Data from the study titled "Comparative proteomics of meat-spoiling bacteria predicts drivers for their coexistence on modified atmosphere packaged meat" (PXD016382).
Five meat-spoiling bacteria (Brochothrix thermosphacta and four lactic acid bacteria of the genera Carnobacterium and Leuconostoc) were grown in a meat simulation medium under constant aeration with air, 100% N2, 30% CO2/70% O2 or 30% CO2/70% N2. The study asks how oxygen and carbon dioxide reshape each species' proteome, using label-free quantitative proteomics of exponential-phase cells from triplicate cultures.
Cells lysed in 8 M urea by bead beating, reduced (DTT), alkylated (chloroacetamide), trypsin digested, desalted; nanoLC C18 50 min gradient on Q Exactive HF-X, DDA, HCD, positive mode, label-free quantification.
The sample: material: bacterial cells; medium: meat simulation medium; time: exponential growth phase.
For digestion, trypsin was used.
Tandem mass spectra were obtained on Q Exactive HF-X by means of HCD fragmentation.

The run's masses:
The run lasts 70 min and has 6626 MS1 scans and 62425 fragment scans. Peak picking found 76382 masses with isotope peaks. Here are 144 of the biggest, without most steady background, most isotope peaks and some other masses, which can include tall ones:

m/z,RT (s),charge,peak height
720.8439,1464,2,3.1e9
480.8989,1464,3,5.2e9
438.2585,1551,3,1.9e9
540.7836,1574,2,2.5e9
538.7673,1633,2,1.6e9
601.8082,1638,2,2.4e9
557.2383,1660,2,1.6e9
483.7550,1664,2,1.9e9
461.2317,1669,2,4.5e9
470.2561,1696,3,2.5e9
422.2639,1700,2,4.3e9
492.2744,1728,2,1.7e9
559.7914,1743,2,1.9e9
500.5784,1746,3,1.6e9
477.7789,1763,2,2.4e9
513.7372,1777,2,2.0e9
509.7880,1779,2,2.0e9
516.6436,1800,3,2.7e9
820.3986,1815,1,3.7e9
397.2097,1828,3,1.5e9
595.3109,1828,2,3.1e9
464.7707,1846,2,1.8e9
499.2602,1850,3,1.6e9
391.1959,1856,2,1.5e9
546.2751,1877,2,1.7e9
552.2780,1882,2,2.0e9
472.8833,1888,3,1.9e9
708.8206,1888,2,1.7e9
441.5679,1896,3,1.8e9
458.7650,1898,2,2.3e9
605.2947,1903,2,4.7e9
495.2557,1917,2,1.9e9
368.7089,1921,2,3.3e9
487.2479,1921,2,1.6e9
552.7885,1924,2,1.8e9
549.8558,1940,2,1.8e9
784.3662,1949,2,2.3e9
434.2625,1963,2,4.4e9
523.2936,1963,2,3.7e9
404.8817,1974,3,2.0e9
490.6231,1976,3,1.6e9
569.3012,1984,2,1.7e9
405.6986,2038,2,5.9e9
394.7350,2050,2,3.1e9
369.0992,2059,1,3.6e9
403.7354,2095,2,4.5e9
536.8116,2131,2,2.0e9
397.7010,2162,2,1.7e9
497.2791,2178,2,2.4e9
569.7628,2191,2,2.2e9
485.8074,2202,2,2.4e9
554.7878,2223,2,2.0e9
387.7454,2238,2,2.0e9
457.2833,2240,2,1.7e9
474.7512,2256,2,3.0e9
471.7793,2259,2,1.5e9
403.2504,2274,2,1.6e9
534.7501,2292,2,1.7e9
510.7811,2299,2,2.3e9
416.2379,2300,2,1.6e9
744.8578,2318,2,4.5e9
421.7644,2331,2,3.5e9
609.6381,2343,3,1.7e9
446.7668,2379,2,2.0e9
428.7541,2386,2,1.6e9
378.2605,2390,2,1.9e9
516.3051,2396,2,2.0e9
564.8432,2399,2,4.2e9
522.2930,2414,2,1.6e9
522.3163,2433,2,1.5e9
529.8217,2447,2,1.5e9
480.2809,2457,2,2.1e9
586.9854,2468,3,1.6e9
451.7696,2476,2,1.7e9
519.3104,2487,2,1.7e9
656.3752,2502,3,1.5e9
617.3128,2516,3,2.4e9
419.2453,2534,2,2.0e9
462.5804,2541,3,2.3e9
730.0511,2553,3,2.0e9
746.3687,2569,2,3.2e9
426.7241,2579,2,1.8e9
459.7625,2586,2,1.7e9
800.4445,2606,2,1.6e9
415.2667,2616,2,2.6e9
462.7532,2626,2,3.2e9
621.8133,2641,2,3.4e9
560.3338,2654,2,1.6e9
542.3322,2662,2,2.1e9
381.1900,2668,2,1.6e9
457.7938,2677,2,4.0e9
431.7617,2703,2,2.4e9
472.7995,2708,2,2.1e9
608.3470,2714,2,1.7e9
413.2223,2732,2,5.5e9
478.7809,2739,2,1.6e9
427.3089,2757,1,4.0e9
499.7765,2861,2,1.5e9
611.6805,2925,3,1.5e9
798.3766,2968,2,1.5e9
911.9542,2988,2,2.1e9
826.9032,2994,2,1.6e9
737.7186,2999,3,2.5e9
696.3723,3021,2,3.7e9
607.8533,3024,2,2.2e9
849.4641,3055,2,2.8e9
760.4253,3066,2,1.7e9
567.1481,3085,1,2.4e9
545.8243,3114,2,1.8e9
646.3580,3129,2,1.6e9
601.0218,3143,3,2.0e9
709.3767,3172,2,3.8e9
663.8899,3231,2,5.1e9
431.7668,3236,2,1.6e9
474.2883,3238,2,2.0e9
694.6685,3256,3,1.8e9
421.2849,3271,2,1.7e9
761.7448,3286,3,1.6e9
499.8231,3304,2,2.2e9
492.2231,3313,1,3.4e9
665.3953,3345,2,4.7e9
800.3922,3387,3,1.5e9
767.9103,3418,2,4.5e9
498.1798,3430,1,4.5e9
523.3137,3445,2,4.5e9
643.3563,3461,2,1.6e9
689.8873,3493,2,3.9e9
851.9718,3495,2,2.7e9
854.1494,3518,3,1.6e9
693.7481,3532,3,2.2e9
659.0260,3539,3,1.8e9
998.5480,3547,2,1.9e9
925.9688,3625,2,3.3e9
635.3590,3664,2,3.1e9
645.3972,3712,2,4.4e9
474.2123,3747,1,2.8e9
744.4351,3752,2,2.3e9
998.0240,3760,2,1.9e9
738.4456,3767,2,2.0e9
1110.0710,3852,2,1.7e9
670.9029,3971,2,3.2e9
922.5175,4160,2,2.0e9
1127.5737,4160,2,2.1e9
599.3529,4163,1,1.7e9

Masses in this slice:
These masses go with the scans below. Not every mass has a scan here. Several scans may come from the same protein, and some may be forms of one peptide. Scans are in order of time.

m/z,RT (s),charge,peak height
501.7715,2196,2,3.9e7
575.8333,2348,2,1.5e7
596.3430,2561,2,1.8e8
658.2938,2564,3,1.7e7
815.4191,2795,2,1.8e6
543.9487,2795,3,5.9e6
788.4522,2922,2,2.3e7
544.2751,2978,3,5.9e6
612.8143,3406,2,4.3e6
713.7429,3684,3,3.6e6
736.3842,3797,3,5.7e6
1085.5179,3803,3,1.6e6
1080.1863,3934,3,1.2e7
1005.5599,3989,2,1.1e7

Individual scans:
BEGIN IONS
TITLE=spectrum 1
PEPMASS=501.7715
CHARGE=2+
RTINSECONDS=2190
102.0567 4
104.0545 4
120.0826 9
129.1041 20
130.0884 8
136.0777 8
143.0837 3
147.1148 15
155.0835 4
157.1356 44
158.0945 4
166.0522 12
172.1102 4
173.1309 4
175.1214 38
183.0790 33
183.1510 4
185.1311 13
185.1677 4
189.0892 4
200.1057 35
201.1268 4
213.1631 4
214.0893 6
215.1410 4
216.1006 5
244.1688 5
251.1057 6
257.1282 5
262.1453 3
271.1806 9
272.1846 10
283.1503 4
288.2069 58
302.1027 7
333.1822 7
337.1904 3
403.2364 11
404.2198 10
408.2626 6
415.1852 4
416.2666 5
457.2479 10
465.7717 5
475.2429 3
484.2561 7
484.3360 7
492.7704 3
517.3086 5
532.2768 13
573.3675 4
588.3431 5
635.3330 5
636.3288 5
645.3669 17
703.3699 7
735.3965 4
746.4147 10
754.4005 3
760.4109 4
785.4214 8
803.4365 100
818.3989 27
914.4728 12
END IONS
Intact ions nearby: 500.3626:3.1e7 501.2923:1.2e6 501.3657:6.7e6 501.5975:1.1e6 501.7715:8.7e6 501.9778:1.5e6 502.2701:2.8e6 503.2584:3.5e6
Peptide candidates:
1. AQGTLEDLR: very strong, 99%
Protein: ABC transporter ATP-binding protein (RAK27_15620, A0AAW9K777)
Matched peaks:
| m/z | ion |
|---|---|
| 175.1214 | y1 |
| 288.2069 | y2 |
| 403.2364 | y3 |
| 532.2768 | y4 |
| 645.3669 | y5 |
| 746.4147 | y6 |
| 803.4365 | y7 |
| 200.1057 | b2 |
| 257.1282 | b3 |
| 158.0945 | y1-NH3 |
| 271.1806 | y2-NH3 |
| 785.4214 | y7-H2O |
| 914.4728 | y8-NH3 |
| 457.2479 | y8-H2O²⁺ |
| 183.0790 | b2-NH3 |
| 172.1102 | a2 |
| 492.7704 | parent-H2O²⁺ |
| 215.1410 | int(TL) |
| 102.0567 | immonium E |
Another precursor seems to contribute: ALDDAIAADK, 2+, precursor 501.77. Ions: y1 147.1148, b2 185.1311, y2 262.1453, y3 333.1822, y4 404.2198, b4 415.1852, y5 517.3086, y6 588.3431, y7 703.3699, y8 818.3989

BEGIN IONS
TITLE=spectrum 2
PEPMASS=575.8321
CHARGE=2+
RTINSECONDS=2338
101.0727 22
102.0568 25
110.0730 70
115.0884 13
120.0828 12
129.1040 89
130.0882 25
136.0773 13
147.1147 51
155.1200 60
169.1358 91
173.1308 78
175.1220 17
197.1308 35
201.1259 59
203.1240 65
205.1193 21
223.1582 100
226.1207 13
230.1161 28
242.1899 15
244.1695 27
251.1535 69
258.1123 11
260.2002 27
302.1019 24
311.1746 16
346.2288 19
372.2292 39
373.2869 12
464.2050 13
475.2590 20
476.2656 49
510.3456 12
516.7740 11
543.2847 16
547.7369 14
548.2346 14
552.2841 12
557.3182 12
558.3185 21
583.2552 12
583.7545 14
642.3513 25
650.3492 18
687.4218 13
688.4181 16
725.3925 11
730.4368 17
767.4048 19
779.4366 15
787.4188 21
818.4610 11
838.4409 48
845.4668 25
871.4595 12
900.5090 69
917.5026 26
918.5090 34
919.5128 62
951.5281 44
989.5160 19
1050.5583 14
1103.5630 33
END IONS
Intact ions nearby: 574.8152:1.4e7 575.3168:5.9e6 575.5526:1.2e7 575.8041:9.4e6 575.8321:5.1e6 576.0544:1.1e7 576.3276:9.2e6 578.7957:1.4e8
Peptide candidates:
1. HIIGLMNPQK: strong, 90%
Protein: ABC transporter ATP-binding protein (RAK27_15620, A0AAW9K777)
Matched peaks:
| m/z | ion |
|---|---|
| 147.1147 | y1 |
| 372.2292 | y3 |
| 787.4188 | y7 |
| 900.5090 | y8 |
| 251.1535 | b2 |
| 779.4366 | b7 |
| 129.1040 | y1-H2O |
| 130.0882 | y1-NH3 |
| 346.2288 | b3-H2O |
| 223.1582 | a2 |
| 101.0727 | immonium Q |
| 110.0730 | immonium H |

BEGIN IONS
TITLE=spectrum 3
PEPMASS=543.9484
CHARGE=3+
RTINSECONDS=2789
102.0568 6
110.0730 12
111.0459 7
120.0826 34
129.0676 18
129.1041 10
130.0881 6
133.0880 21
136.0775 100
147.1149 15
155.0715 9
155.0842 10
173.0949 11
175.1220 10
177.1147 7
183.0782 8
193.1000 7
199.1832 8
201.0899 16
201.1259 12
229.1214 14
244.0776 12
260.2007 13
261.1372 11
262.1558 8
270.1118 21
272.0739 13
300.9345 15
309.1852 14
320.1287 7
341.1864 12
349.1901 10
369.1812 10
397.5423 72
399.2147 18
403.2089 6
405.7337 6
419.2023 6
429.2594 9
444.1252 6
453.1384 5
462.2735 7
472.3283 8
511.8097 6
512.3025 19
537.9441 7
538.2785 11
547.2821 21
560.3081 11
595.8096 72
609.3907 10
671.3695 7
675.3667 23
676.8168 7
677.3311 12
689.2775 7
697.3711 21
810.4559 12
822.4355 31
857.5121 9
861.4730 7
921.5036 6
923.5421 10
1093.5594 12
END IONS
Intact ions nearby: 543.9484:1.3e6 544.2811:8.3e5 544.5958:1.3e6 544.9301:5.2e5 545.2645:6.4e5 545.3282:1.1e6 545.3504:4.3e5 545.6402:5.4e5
Peptide candidates:
1. QC(+57.02)DGFVLLHNGEIK: very strong, 99%
Protein: ABC transporter ATP-binding protein (RAK27_15620, A0AAW9K777)
Matched peaks:
| m/z | ion |
|---|---|
| 147.1149 | y1 |
| 260.2007 | y2 |
| 560.3081 | y5 |
| 697.3711 | y6 |
| 349.1901 | y6²⁺ |
| 810.4559 | y7 |
| 405.7337 | y7²⁺ |
| 923.5421 | y8 |
| 462.2735 | y8²⁺ |
| 511.8097 | y9²⁺ |
| 671.3695 | y12²⁺ |
| 129.1041 | y1-H2O |
| 130.0881 | y1-NH3 |
| 272.0739 | b2-NH3 |
| 444.1252 | b4-NH3 |
| 689.2775 | b6-H2O |
| 676.8168 | b12-H2O²⁺ |
| 537.9441 | parent-H2O³⁺ |
| 538.2785 | parent-NH3³⁺ |
| 320.1287 | int(DGF) |
| 102.0568 | immonium E |
| 110.0730 | immonium H |
| 120.0826 | immonium F |

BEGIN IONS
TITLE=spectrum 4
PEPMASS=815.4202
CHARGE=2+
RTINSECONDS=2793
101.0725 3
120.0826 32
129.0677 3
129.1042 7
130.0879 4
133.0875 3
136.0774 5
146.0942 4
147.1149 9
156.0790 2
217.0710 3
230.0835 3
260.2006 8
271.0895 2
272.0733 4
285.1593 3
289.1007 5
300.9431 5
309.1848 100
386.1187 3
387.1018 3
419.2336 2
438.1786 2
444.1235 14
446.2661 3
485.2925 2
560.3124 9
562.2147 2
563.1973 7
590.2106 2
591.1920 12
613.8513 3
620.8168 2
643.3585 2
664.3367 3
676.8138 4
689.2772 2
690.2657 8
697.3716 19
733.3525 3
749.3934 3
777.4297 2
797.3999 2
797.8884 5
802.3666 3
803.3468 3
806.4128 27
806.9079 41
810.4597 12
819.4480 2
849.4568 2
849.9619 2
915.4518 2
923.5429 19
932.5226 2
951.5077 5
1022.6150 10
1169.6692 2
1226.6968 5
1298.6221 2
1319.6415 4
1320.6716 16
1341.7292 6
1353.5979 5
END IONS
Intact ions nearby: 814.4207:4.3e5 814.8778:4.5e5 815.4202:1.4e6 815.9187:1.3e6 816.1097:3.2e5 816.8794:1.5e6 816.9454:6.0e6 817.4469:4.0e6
The same neutral mass as scan 3, in a different charge state and at about the same time. The peaks in common include scan 3's y1, y2, y5, y6, y7 and y8.
Peptide candidates:
1. QC(+57.02)DGFVLLHNGEIK: very strong, 99%
Protein: ABC transporter ATP-binding protein (RAK27_15620, A0AAW9K777)
Matched peaks:
| m/z | ion |
|---|---|
| 147.1149 | y1 |
| 260.2006 | y2 |
| 446.2661 | y4 |
| 560.3124 | y5 |
| 697.3716 | y6 |
| 810.4597 | y7 |
| 923.5429 | y8 |
| 1022.6150 | y9 |
| 1169.6692 | y10 |
| 1226.6968 | y11 |
| 613.8513 | y11²⁺ |
| 1341.7292 | y12 |
| 289.1007 | b2 |
| 129.1042 | y1-H2O |
| 130.0879 | y1-NH3 |
| 271.0895 | b2-H2O |
| 272.0733 | b2-NH3 |
| 386.1187 | b3-H2O |
| 387.1018 | b3-NH3 |
| 444.1235 | b4-NH3 |
| 590.2106 | b5-H2O |
| 591.1920 | b5-NH3 |
| 689.2772 | b6-H2O |
| 690.2657 | b6-NH3 |
| 802.3666 | b7-H2O |
| 803.3468 | b7-NH3 |
| 915.4518 | b8-H2O |
| 1353.5979 | b12-NH3 |
| 676.8138 | b12-H2O²⁺ |
| 733.3525 | b13-H2O²⁺ |
| 101.0725 | a1 |
| 806.4128 | parent-H2O²⁺ |
| 806.9079 | parent-NH3²⁺ |
| 438.1786 | int(HNGE) |
| 120.0826 | immonium F |

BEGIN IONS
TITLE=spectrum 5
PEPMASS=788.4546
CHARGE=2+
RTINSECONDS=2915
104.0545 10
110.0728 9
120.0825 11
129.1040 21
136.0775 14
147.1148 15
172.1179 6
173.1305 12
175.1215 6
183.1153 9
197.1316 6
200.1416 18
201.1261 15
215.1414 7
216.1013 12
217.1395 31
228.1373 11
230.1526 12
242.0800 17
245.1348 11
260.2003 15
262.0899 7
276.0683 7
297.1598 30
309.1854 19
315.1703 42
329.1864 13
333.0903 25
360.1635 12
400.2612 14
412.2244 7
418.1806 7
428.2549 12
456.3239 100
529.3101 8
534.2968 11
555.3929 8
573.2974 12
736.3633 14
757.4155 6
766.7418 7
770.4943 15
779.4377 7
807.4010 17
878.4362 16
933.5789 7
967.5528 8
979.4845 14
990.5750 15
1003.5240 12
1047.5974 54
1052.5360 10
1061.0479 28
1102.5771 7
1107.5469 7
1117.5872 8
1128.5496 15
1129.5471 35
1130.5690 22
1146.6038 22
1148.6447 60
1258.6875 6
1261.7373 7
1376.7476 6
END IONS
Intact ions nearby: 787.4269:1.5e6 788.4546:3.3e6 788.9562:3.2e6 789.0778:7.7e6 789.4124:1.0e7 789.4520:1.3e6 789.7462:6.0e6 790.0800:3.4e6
Peptide candidates:
1. VTNLTGGYSQVPVLK: very strong, 99%
Protein: ABC transporter ATP-binding protein (RAK27_15620, A0AAW9K777)
Matched peaks:
| m/z | ion |
|---|---|
| 147.1148 | y1 |
| 260.2003 | y2 |
| 456.3239 | y4 |
| 555.3929 | y5 |
| 770.4943 | y7 |
| 990.5750 | y9 |
| 1047.5974 | y10 |
| 1148.6447 | y11 |
| 1261.7373 | y12 |
| 201.1261 | b2 |
| 315.1703 | b3 |
| 428.2549 | b4 |
| 529.3101 | b5 |
| 129.1040 | y1-H2O |
| 183.1153 | b2-H2O |
| 297.1598 | b3-H2O |
| 1102.5771 | b11-H2O |
| 173.1305 | a2 |
| 400.2612 | a4 |
| 197.1316 | int(VP) |
| 200.1416 | int(NL-CO) |
| 215.1414 | int(LT) |
| 216.1013 | int(TN) |
| 228.1373 | int(NL) |
| 329.1864 | int(TNL) |
| 412.2244 | int(SQVP) |
| 136.0775 | immonium Y |

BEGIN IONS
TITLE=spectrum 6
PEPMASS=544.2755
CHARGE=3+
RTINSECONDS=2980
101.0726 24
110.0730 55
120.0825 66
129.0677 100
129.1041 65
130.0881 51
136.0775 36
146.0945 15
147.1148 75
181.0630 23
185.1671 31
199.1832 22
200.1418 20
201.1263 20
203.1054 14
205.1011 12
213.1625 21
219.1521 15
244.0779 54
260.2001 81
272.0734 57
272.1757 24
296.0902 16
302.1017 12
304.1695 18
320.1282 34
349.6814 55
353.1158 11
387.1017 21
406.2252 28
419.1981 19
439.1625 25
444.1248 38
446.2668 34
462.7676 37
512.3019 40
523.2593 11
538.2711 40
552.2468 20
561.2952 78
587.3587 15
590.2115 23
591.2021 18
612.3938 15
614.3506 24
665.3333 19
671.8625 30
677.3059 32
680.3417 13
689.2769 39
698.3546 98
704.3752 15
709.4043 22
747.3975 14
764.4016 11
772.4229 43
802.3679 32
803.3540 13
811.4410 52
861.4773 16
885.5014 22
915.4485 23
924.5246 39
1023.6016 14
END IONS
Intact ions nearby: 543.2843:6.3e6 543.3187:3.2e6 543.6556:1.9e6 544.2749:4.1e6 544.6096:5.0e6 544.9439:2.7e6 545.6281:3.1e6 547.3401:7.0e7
Relative to scan 4, this peptide measures about 0.98 Da heavier. Shared peaks include that scan's y1, y2 and y4. Moved by the same mass: that scan's y5 to 561.2952, y6 to 698.3546, y7 to 811.4410, y8 to 924.5246, y9 to 1023.6016.
Peptide candidates:
1. QC(+57.02)DGFVLLHN(+0.98)GEIK: very strong, 99%
Protein: ABC transporter ATP-binding protein (RAK27_15620, A0AAW9K777)
Matched peaks:
| m/z | ion |
|---|---|
| 147.1148 | y1 |
| 260.2001 | y2 |
| 446.2668 | y4 |
| 561.2952 | y5 |
| 698.3546 | y6 |
| 349.6814 | y6²⁺ |
| 811.4410 | y7 |
| 406.2252 | y7²⁺ |
| 924.5246 | y8 |
| 462.7676 | y8²⁺ |
| 1023.6016 | y9 |
| 512.3019 | y9²⁺ |
| 614.3506 | y11²⁺ |
| 671.8625 | y12²⁺ |
| 129.1041 | y1-H2O |
| 130.0881 | y1-NH3 |
| 680.3417 | y6-H2O |
| 272.0734 | b2-NH3 |
| 387.1017 | b3-NH3 |
| 444.1248 | b4-NH3 |
| 590.2115 | b5-H2O |
| 689.2769 | b6-H2O |
| 802.3679 | b7-H2O |
| 803.3540 | b7-NH3 |
| 915.4485 | b8-H2O |
| 677.3059 | b12-H2O²⁺ |
| 101.0726 | a1 |
| 538.2711 | parent-H2O³⁺ |
| 185.1671 | int(VL-CO) |
| 205.1011 | int(GF) |
| 213.1625 | int(VL) |
| 302.1017 | int(N(+0.98)GE) |
| 304.1695 | int(GFV) |
| 320.1282 | int(DGF) |
| 419.1981 | int(DGFV) |
| 439.1625 | int(HN(+0.98)GE) |
| 110.0730 | immonium H |
| 120.0825 | immonium F |

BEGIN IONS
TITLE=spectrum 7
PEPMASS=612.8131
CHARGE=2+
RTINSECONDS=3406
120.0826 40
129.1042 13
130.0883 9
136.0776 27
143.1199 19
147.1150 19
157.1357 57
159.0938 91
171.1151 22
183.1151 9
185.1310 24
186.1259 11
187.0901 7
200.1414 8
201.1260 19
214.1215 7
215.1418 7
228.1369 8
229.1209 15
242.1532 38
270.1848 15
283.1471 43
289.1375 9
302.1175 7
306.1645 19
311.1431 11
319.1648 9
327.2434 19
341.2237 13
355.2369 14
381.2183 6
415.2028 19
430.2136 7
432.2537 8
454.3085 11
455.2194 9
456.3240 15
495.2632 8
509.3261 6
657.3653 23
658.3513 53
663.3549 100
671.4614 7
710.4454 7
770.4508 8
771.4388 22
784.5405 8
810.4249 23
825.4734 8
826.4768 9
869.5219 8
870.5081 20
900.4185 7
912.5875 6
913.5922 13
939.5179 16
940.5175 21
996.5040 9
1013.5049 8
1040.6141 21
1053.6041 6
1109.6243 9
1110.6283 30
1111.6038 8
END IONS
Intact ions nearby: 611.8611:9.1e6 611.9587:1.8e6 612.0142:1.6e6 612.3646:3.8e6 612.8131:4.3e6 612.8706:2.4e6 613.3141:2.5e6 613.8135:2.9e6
Peptide candidates:
1. LDWFPANFSK: very strong, 99%
Protein: ABC transporter ATP-binding protein (RAK27_15620, A0AAW9K777)
Matched peaks:
| m/z | ion |
|---|---|
| 147.1150 | y1 |
| 381.2183 | y3 |
| 495.2632 | y4 |
| 663.3549 | y6 |
| 810.4249 | y7 |
| 996.5040 | y8 |
| 229.1209 | b2 |
| 415.2028 | b3 |
| 129.1042 | y1-H2O |
| 130.0883 | y1-NH3 |
| 201.1260 | a2 |
| 430.2136 | int(FPAN) |
| 120.0826 | immonium F |
| 159.0938 | immonium W |
Another precursor seems to contribute: AIGLVIPELNGK, 2+, precursor 612.38. Ions: b2 185.1310, b3 242.1532, b4 355.2369, b5 454.3085, y6 657.3653, y7 770.4508, y8 869.5219

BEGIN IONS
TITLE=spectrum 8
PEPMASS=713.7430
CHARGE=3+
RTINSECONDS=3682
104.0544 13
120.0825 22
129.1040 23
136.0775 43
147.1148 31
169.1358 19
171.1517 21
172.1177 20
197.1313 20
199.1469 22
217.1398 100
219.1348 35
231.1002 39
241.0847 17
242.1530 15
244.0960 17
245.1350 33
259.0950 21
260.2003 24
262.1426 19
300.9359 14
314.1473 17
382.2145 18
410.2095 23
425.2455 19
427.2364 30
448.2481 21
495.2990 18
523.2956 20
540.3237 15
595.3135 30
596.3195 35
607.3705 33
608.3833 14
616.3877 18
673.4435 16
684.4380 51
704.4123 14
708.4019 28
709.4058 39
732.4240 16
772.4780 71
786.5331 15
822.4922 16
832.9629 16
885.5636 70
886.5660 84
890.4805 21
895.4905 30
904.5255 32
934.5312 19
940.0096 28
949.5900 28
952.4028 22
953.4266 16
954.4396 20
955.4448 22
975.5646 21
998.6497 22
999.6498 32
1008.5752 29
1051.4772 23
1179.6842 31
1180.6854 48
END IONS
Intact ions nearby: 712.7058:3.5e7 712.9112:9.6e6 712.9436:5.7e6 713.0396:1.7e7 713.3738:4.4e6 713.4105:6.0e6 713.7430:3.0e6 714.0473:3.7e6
Peptide candidates:
1. KFAFIPETPVLYEELTLK via the M+1 peak: moderate, 80%
2. something else: very weak, 20%
Protein: ABC transporter ATP-binding protein (RAK27_15620, A0AAW9K777), if the peptide is right
Matched peaks:
| m/z | ion |
|---|---|
| 147.1148 | y1 |
| 260.2003 | y2 |
| 732.4240 | y6 |
| 895.4905 | y7 |
| 448.2481 | y7²⁺ |
| 1008.5752 | y8 |
| 607.3705 | b5 |
| 940.0096 | b16²⁺ |
| 129.1040 | y1-H2O |
| 120.0825 | immonium F |
| 136.0775 | immonium Y |

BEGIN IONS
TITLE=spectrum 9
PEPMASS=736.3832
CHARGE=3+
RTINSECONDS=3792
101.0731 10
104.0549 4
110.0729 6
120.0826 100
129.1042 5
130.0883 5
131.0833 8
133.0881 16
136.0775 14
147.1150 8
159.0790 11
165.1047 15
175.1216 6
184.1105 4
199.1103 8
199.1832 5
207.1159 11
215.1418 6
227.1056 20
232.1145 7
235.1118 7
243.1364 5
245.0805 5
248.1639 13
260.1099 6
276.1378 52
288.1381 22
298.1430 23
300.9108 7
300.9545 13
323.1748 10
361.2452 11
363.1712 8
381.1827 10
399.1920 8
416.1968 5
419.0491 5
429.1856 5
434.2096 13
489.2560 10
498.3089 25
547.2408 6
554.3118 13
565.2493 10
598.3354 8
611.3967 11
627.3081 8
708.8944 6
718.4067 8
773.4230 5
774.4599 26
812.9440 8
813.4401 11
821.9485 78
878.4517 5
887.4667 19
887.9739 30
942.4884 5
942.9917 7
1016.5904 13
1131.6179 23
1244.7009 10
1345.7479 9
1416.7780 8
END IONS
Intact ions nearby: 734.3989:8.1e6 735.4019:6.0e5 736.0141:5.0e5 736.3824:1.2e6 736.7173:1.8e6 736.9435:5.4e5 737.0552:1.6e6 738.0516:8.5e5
Peptide candidates:
1. ASFQMPEATLDEIYIHLTK: very strong, 99%
Protein: ABC transporter ATP-binding protein (RAK27_15620, A0AAW9K777)
Matched peaks:
| m/z | ion |
|---|---|
| 147.1150 | y1 |
| 248.1639 | y2 |
| 361.2452 | y3 |
| 498.3089 | y4 |
| 611.3967 | y5 |
| 774.4599 | y6 |
| 1016.5904 | y8 |
| 1131.6179 | y9 |
| 1244.7009 | y10 |
| 1345.7479 | y11 |
| 1416.7780 | y12 |
| 708.8944 | y12²⁺ |
| 773.4230 | y13²⁺ |
| 821.9485 | y14²⁺ |
| 887.4667 | y15²⁺ |
| 159.0790 | b2 |
| 434.2096 | b4 |
| 565.2493 | b5 |
| 129.1042 | y1-H2O |
| 130.0883 | y1-NH3 |
| 812.9440 | y14-H2O²⁺ |
| 813.4401 | y14-NH3²⁺ |
| 878.4517 | y15-H2O²⁺ |
| 942.4884 | y16-H2O²⁺ |
| 942.9917 | y16-NH3²⁺ |
| 288.1381 | b3-H2O |
| 416.1968 | b4-H2O |
| 547.2408 | b5-H2O |
| 131.0833 | a2 |
| 199.1103 | int(PE-CO) |
| 207.1159 | int(SF-CO) |
| 215.1418 | int(TL) |
| 227.1056 | int(PE) |
| 232.1145 | int(QM-CO) |
| 235.1118 | int(SF) |
| 243.1364 | int(EI) |
| 245.0805 | int(DE) |
| 260.1099 | int(QM) |
| 276.1378 | int(FQ) |
| 298.1430 | int(PEA) |
| 363.1712 | int(SFQ) |
| 399.1920 | int(PEAT) |
| 429.1856 | int(MPEA) |
| 627.3081 | int(PEATLD) |
| 101.0731 | immonium Q |
| 104.0549 | immonium M |
| 110.0729 | immonium H |
| 120.0826 | immonium F |
| 136.0775 | immonium Y |
| 887.9739 | y15²⁺ iso1 |

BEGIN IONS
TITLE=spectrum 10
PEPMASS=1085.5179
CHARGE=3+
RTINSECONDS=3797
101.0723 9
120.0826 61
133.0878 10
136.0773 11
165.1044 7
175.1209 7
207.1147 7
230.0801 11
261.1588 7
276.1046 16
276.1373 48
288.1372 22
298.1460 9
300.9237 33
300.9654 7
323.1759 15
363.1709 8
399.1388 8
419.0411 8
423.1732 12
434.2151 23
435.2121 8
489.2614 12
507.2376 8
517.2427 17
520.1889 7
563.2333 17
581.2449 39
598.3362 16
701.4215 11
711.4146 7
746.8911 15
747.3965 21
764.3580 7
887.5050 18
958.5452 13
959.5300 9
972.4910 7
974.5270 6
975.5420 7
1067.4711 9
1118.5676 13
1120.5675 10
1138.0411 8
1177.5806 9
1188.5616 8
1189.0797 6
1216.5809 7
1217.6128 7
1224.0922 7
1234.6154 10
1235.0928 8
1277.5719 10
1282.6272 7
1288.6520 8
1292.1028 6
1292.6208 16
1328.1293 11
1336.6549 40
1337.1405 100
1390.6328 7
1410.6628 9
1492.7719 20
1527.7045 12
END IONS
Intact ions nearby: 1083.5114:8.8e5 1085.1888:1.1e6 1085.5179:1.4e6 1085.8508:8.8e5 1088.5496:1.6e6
Peptide candidates:
1. ASFQM(+15.99)PEATLDEIYIHLTKEEDQLNDDA via the M+2 peak: weak, 60%
2. something else: weak, 40%
Protein: ABC transporter ATP-binding protein (RAK27_15620, A0AAW9K777), if the peptide is right
Matched peaks:
| m/z | ion |
|---|---|
| 1277.5719 | y11 |
| 1390.6328 | y12 |
| 1527.7045 | y13 |
| 764.3580 | y13²⁺ |
| 1336.6549 | y23²⁺ |
| 434.2151 | b4 |
| 581.2449 | b5 |
| 1328.1293 | y23-NH3²⁺ |
| 288.1372 | b3-H2O |
| 517.2427 | b5-CH4SO |
| 563.2333 | b5-H2O |
| 363.1709 | int(SFQ) |
| 423.1732 | int(FQM(+15.99)) |
| 101.0723 | immonium Q |
| 120.0826 | immonium F |
| 136.0773 | immonium Y |

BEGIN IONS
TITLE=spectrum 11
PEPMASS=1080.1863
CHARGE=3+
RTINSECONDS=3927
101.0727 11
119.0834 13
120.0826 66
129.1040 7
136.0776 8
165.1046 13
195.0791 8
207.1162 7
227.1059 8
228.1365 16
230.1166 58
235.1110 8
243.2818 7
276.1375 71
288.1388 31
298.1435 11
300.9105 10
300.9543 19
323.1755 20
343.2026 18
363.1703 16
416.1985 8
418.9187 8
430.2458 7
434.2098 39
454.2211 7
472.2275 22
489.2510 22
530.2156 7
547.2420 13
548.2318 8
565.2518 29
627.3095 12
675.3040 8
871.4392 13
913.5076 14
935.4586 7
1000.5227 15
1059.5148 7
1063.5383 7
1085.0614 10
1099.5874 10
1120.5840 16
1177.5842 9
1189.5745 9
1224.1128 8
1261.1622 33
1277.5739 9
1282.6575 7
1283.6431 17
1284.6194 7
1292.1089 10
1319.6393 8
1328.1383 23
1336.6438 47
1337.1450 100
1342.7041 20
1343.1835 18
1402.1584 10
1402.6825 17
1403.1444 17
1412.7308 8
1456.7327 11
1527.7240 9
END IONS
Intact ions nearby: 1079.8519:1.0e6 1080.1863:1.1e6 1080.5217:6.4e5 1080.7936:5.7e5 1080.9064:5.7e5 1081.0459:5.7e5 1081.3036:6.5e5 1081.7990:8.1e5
Peptide candidates:
1. ASFQMPEATLDEIYIHLTKEEDQLNDDA via the M+2 peak: strong, 90%
Protein: ABC transporter ATP-binding protein (RAK27_15620, A0AAW9K777)
Matched peaks:
| m/z | ion |
|---|---|
| 547.2420 | y5 |
| 675.3040 | y6 |
| 1277.5739 | y11 |
| 1527.7240 | y13 |
| 1336.6438 | y23²⁺ |
| 1402.1584 | y24²⁺ |
| 434.2098 | b4 |
| 565.2518 | b5 |
| 1224.1128 | b21²⁺ |
| 530.2156 | y5-NH3 |
| 1328.1383 | y23-NH3²⁺ |
| 288.1388 | b3-H2O |
| 416.1985 | b4-H2O |
| 548.2318 | b5-NH3 |
| 1337.1450 | b23-NH3²⁺ |
| 298.1435 | int(PEA) |
| 363.1703 | int(SFQ) |
| 627.3095 | int(PEATLD) |
| 101.0727 | immonium Q |
| 120.0826 | immonium F |
| 136.0776 | immonium Y |

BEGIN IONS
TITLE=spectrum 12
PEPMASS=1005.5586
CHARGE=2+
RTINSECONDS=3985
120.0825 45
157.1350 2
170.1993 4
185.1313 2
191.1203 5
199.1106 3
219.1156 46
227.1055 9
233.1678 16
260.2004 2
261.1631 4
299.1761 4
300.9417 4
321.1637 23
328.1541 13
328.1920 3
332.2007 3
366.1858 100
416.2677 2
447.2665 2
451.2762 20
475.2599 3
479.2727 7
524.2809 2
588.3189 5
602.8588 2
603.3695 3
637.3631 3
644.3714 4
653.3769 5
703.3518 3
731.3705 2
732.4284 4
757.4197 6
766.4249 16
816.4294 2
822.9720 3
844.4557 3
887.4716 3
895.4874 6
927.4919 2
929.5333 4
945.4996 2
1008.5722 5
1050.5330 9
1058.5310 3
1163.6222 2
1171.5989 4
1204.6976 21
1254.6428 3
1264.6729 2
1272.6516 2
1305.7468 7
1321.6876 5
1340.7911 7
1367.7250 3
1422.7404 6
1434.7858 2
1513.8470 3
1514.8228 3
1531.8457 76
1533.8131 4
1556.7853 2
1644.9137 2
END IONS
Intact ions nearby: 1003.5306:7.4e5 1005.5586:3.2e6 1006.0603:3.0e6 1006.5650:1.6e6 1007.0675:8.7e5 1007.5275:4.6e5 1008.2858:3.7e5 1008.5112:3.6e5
Peptide candidates:
1. FAFIPETPVLYEELTLK: very strong, 99%
Protein: ABC transporter ATP-binding protein (RAK27_15620, A0AAW9K777)
Matched peaks:
| m/z | ion |
|---|---|
| 260.2004 | y2 |
| 732.4284 | y6 |
| 895.4874 | y7 |
| 1008.5722 | y8 |
| 1204.6976 | y10 |
| 1305.7468 | y11 |
| 653.3769 | y11²⁺ |
| 1434.7858 | y12 |
| 1531.8457 | y13 |
| 766.4249 | y13²⁺ |
| 822.9720 | y14²⁺ |
| 219.1156 | b2 |
| 366.1858 | b3 |
| 479.2727 | b4 |
| 644.3714 | y11-H2O²⁺ |
| 1513.8470 | y13-H2O |
| 1514.8228 | y13-NH3 |
| 757.4197 | y13-H2O²⁺ |
| 191.1203 | a2 |
| 451.2762 | a4 |
| 199.1106 | int(TP) |
| 227.1055 | int(PE) |
| 233.1678 | int(FI-CO) |
| 261.1631 | int(FI) |
| 328.1541 | int(PET) |
| 332.2007 | int(AFI) |
| 524.2809 | int(PETPV) |
| 637.3631 | int(PETPVL) |
| 731.3705 | int(PVLYEE) |
| 120.0825 | immonium F |

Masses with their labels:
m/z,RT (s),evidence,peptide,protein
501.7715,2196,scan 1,AQGTLEDLR,ABC transporter ATP-binding protein (A0AAW9K777)
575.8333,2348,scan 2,HIIGLMNPQK,ABC transporter ATP-binding protein (A0AAW9K777)
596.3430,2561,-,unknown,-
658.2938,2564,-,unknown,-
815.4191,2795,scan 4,QC(+57.02)DGFVLLHNGEIK,ABC transporter ATP-binding protein (A0AAW9K777)
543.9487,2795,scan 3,QC(+57.02)DGFVLLHNGEIK,ABC transporter ATP-binding protein (A0AAW9K777)
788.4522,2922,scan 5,VTNLTGGYSQVPVLK,ABC transporter ATP-binding protein (A0AAW9K777)
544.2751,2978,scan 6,QC(+57.02)DGFVLLHN(+0.98)GEIK,ABC transporter ATP-binding protein (A0AAW9K777)
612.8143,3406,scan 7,LDWFPANFSK,ABC transporter ATP-binding protein (A0AAW9K777)
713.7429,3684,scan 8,KFAFIPETPVLYEELTLK via the M+1 peak (uncertain),"ABC transporter ATP-binding protein (A0AAW9K777), if the peptide is right"
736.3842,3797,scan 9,ASFQMPEATLDEIYIHLTK,ABC transporter ATP-binding protein (A0AAW9K777)
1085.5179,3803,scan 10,ASFQM(+15.99)PEATLDEIYIHLTKEEDQLNDDA via the M+2 peak (uncertain),"ABC transporter ATP-binding protein (A0AAW9K777), if the peptide is right"
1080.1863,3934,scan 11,ASFQMPEATLDEIYIHLTKEEDQLNDDA via the M+2 peak,ABC transporter ATP-binding protein (A0AAW9K777)
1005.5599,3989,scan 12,FAFIPETPVLYEELTLK,ABC transporter ATP-binding protein (A0AAW9K777)

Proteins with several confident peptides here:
- Scans 1, 2, 3, 4, 5, 6, 7, 9, 11 and 12: 8 peptides of ABC transporter ATP-binding protein (RAK27_15620, A0AAW9K777). These scans cover residues 5-19, 47-56, 77-93, 127-136 and 199-249 of its 249 residues. Scans 8 and 10 may belong here too.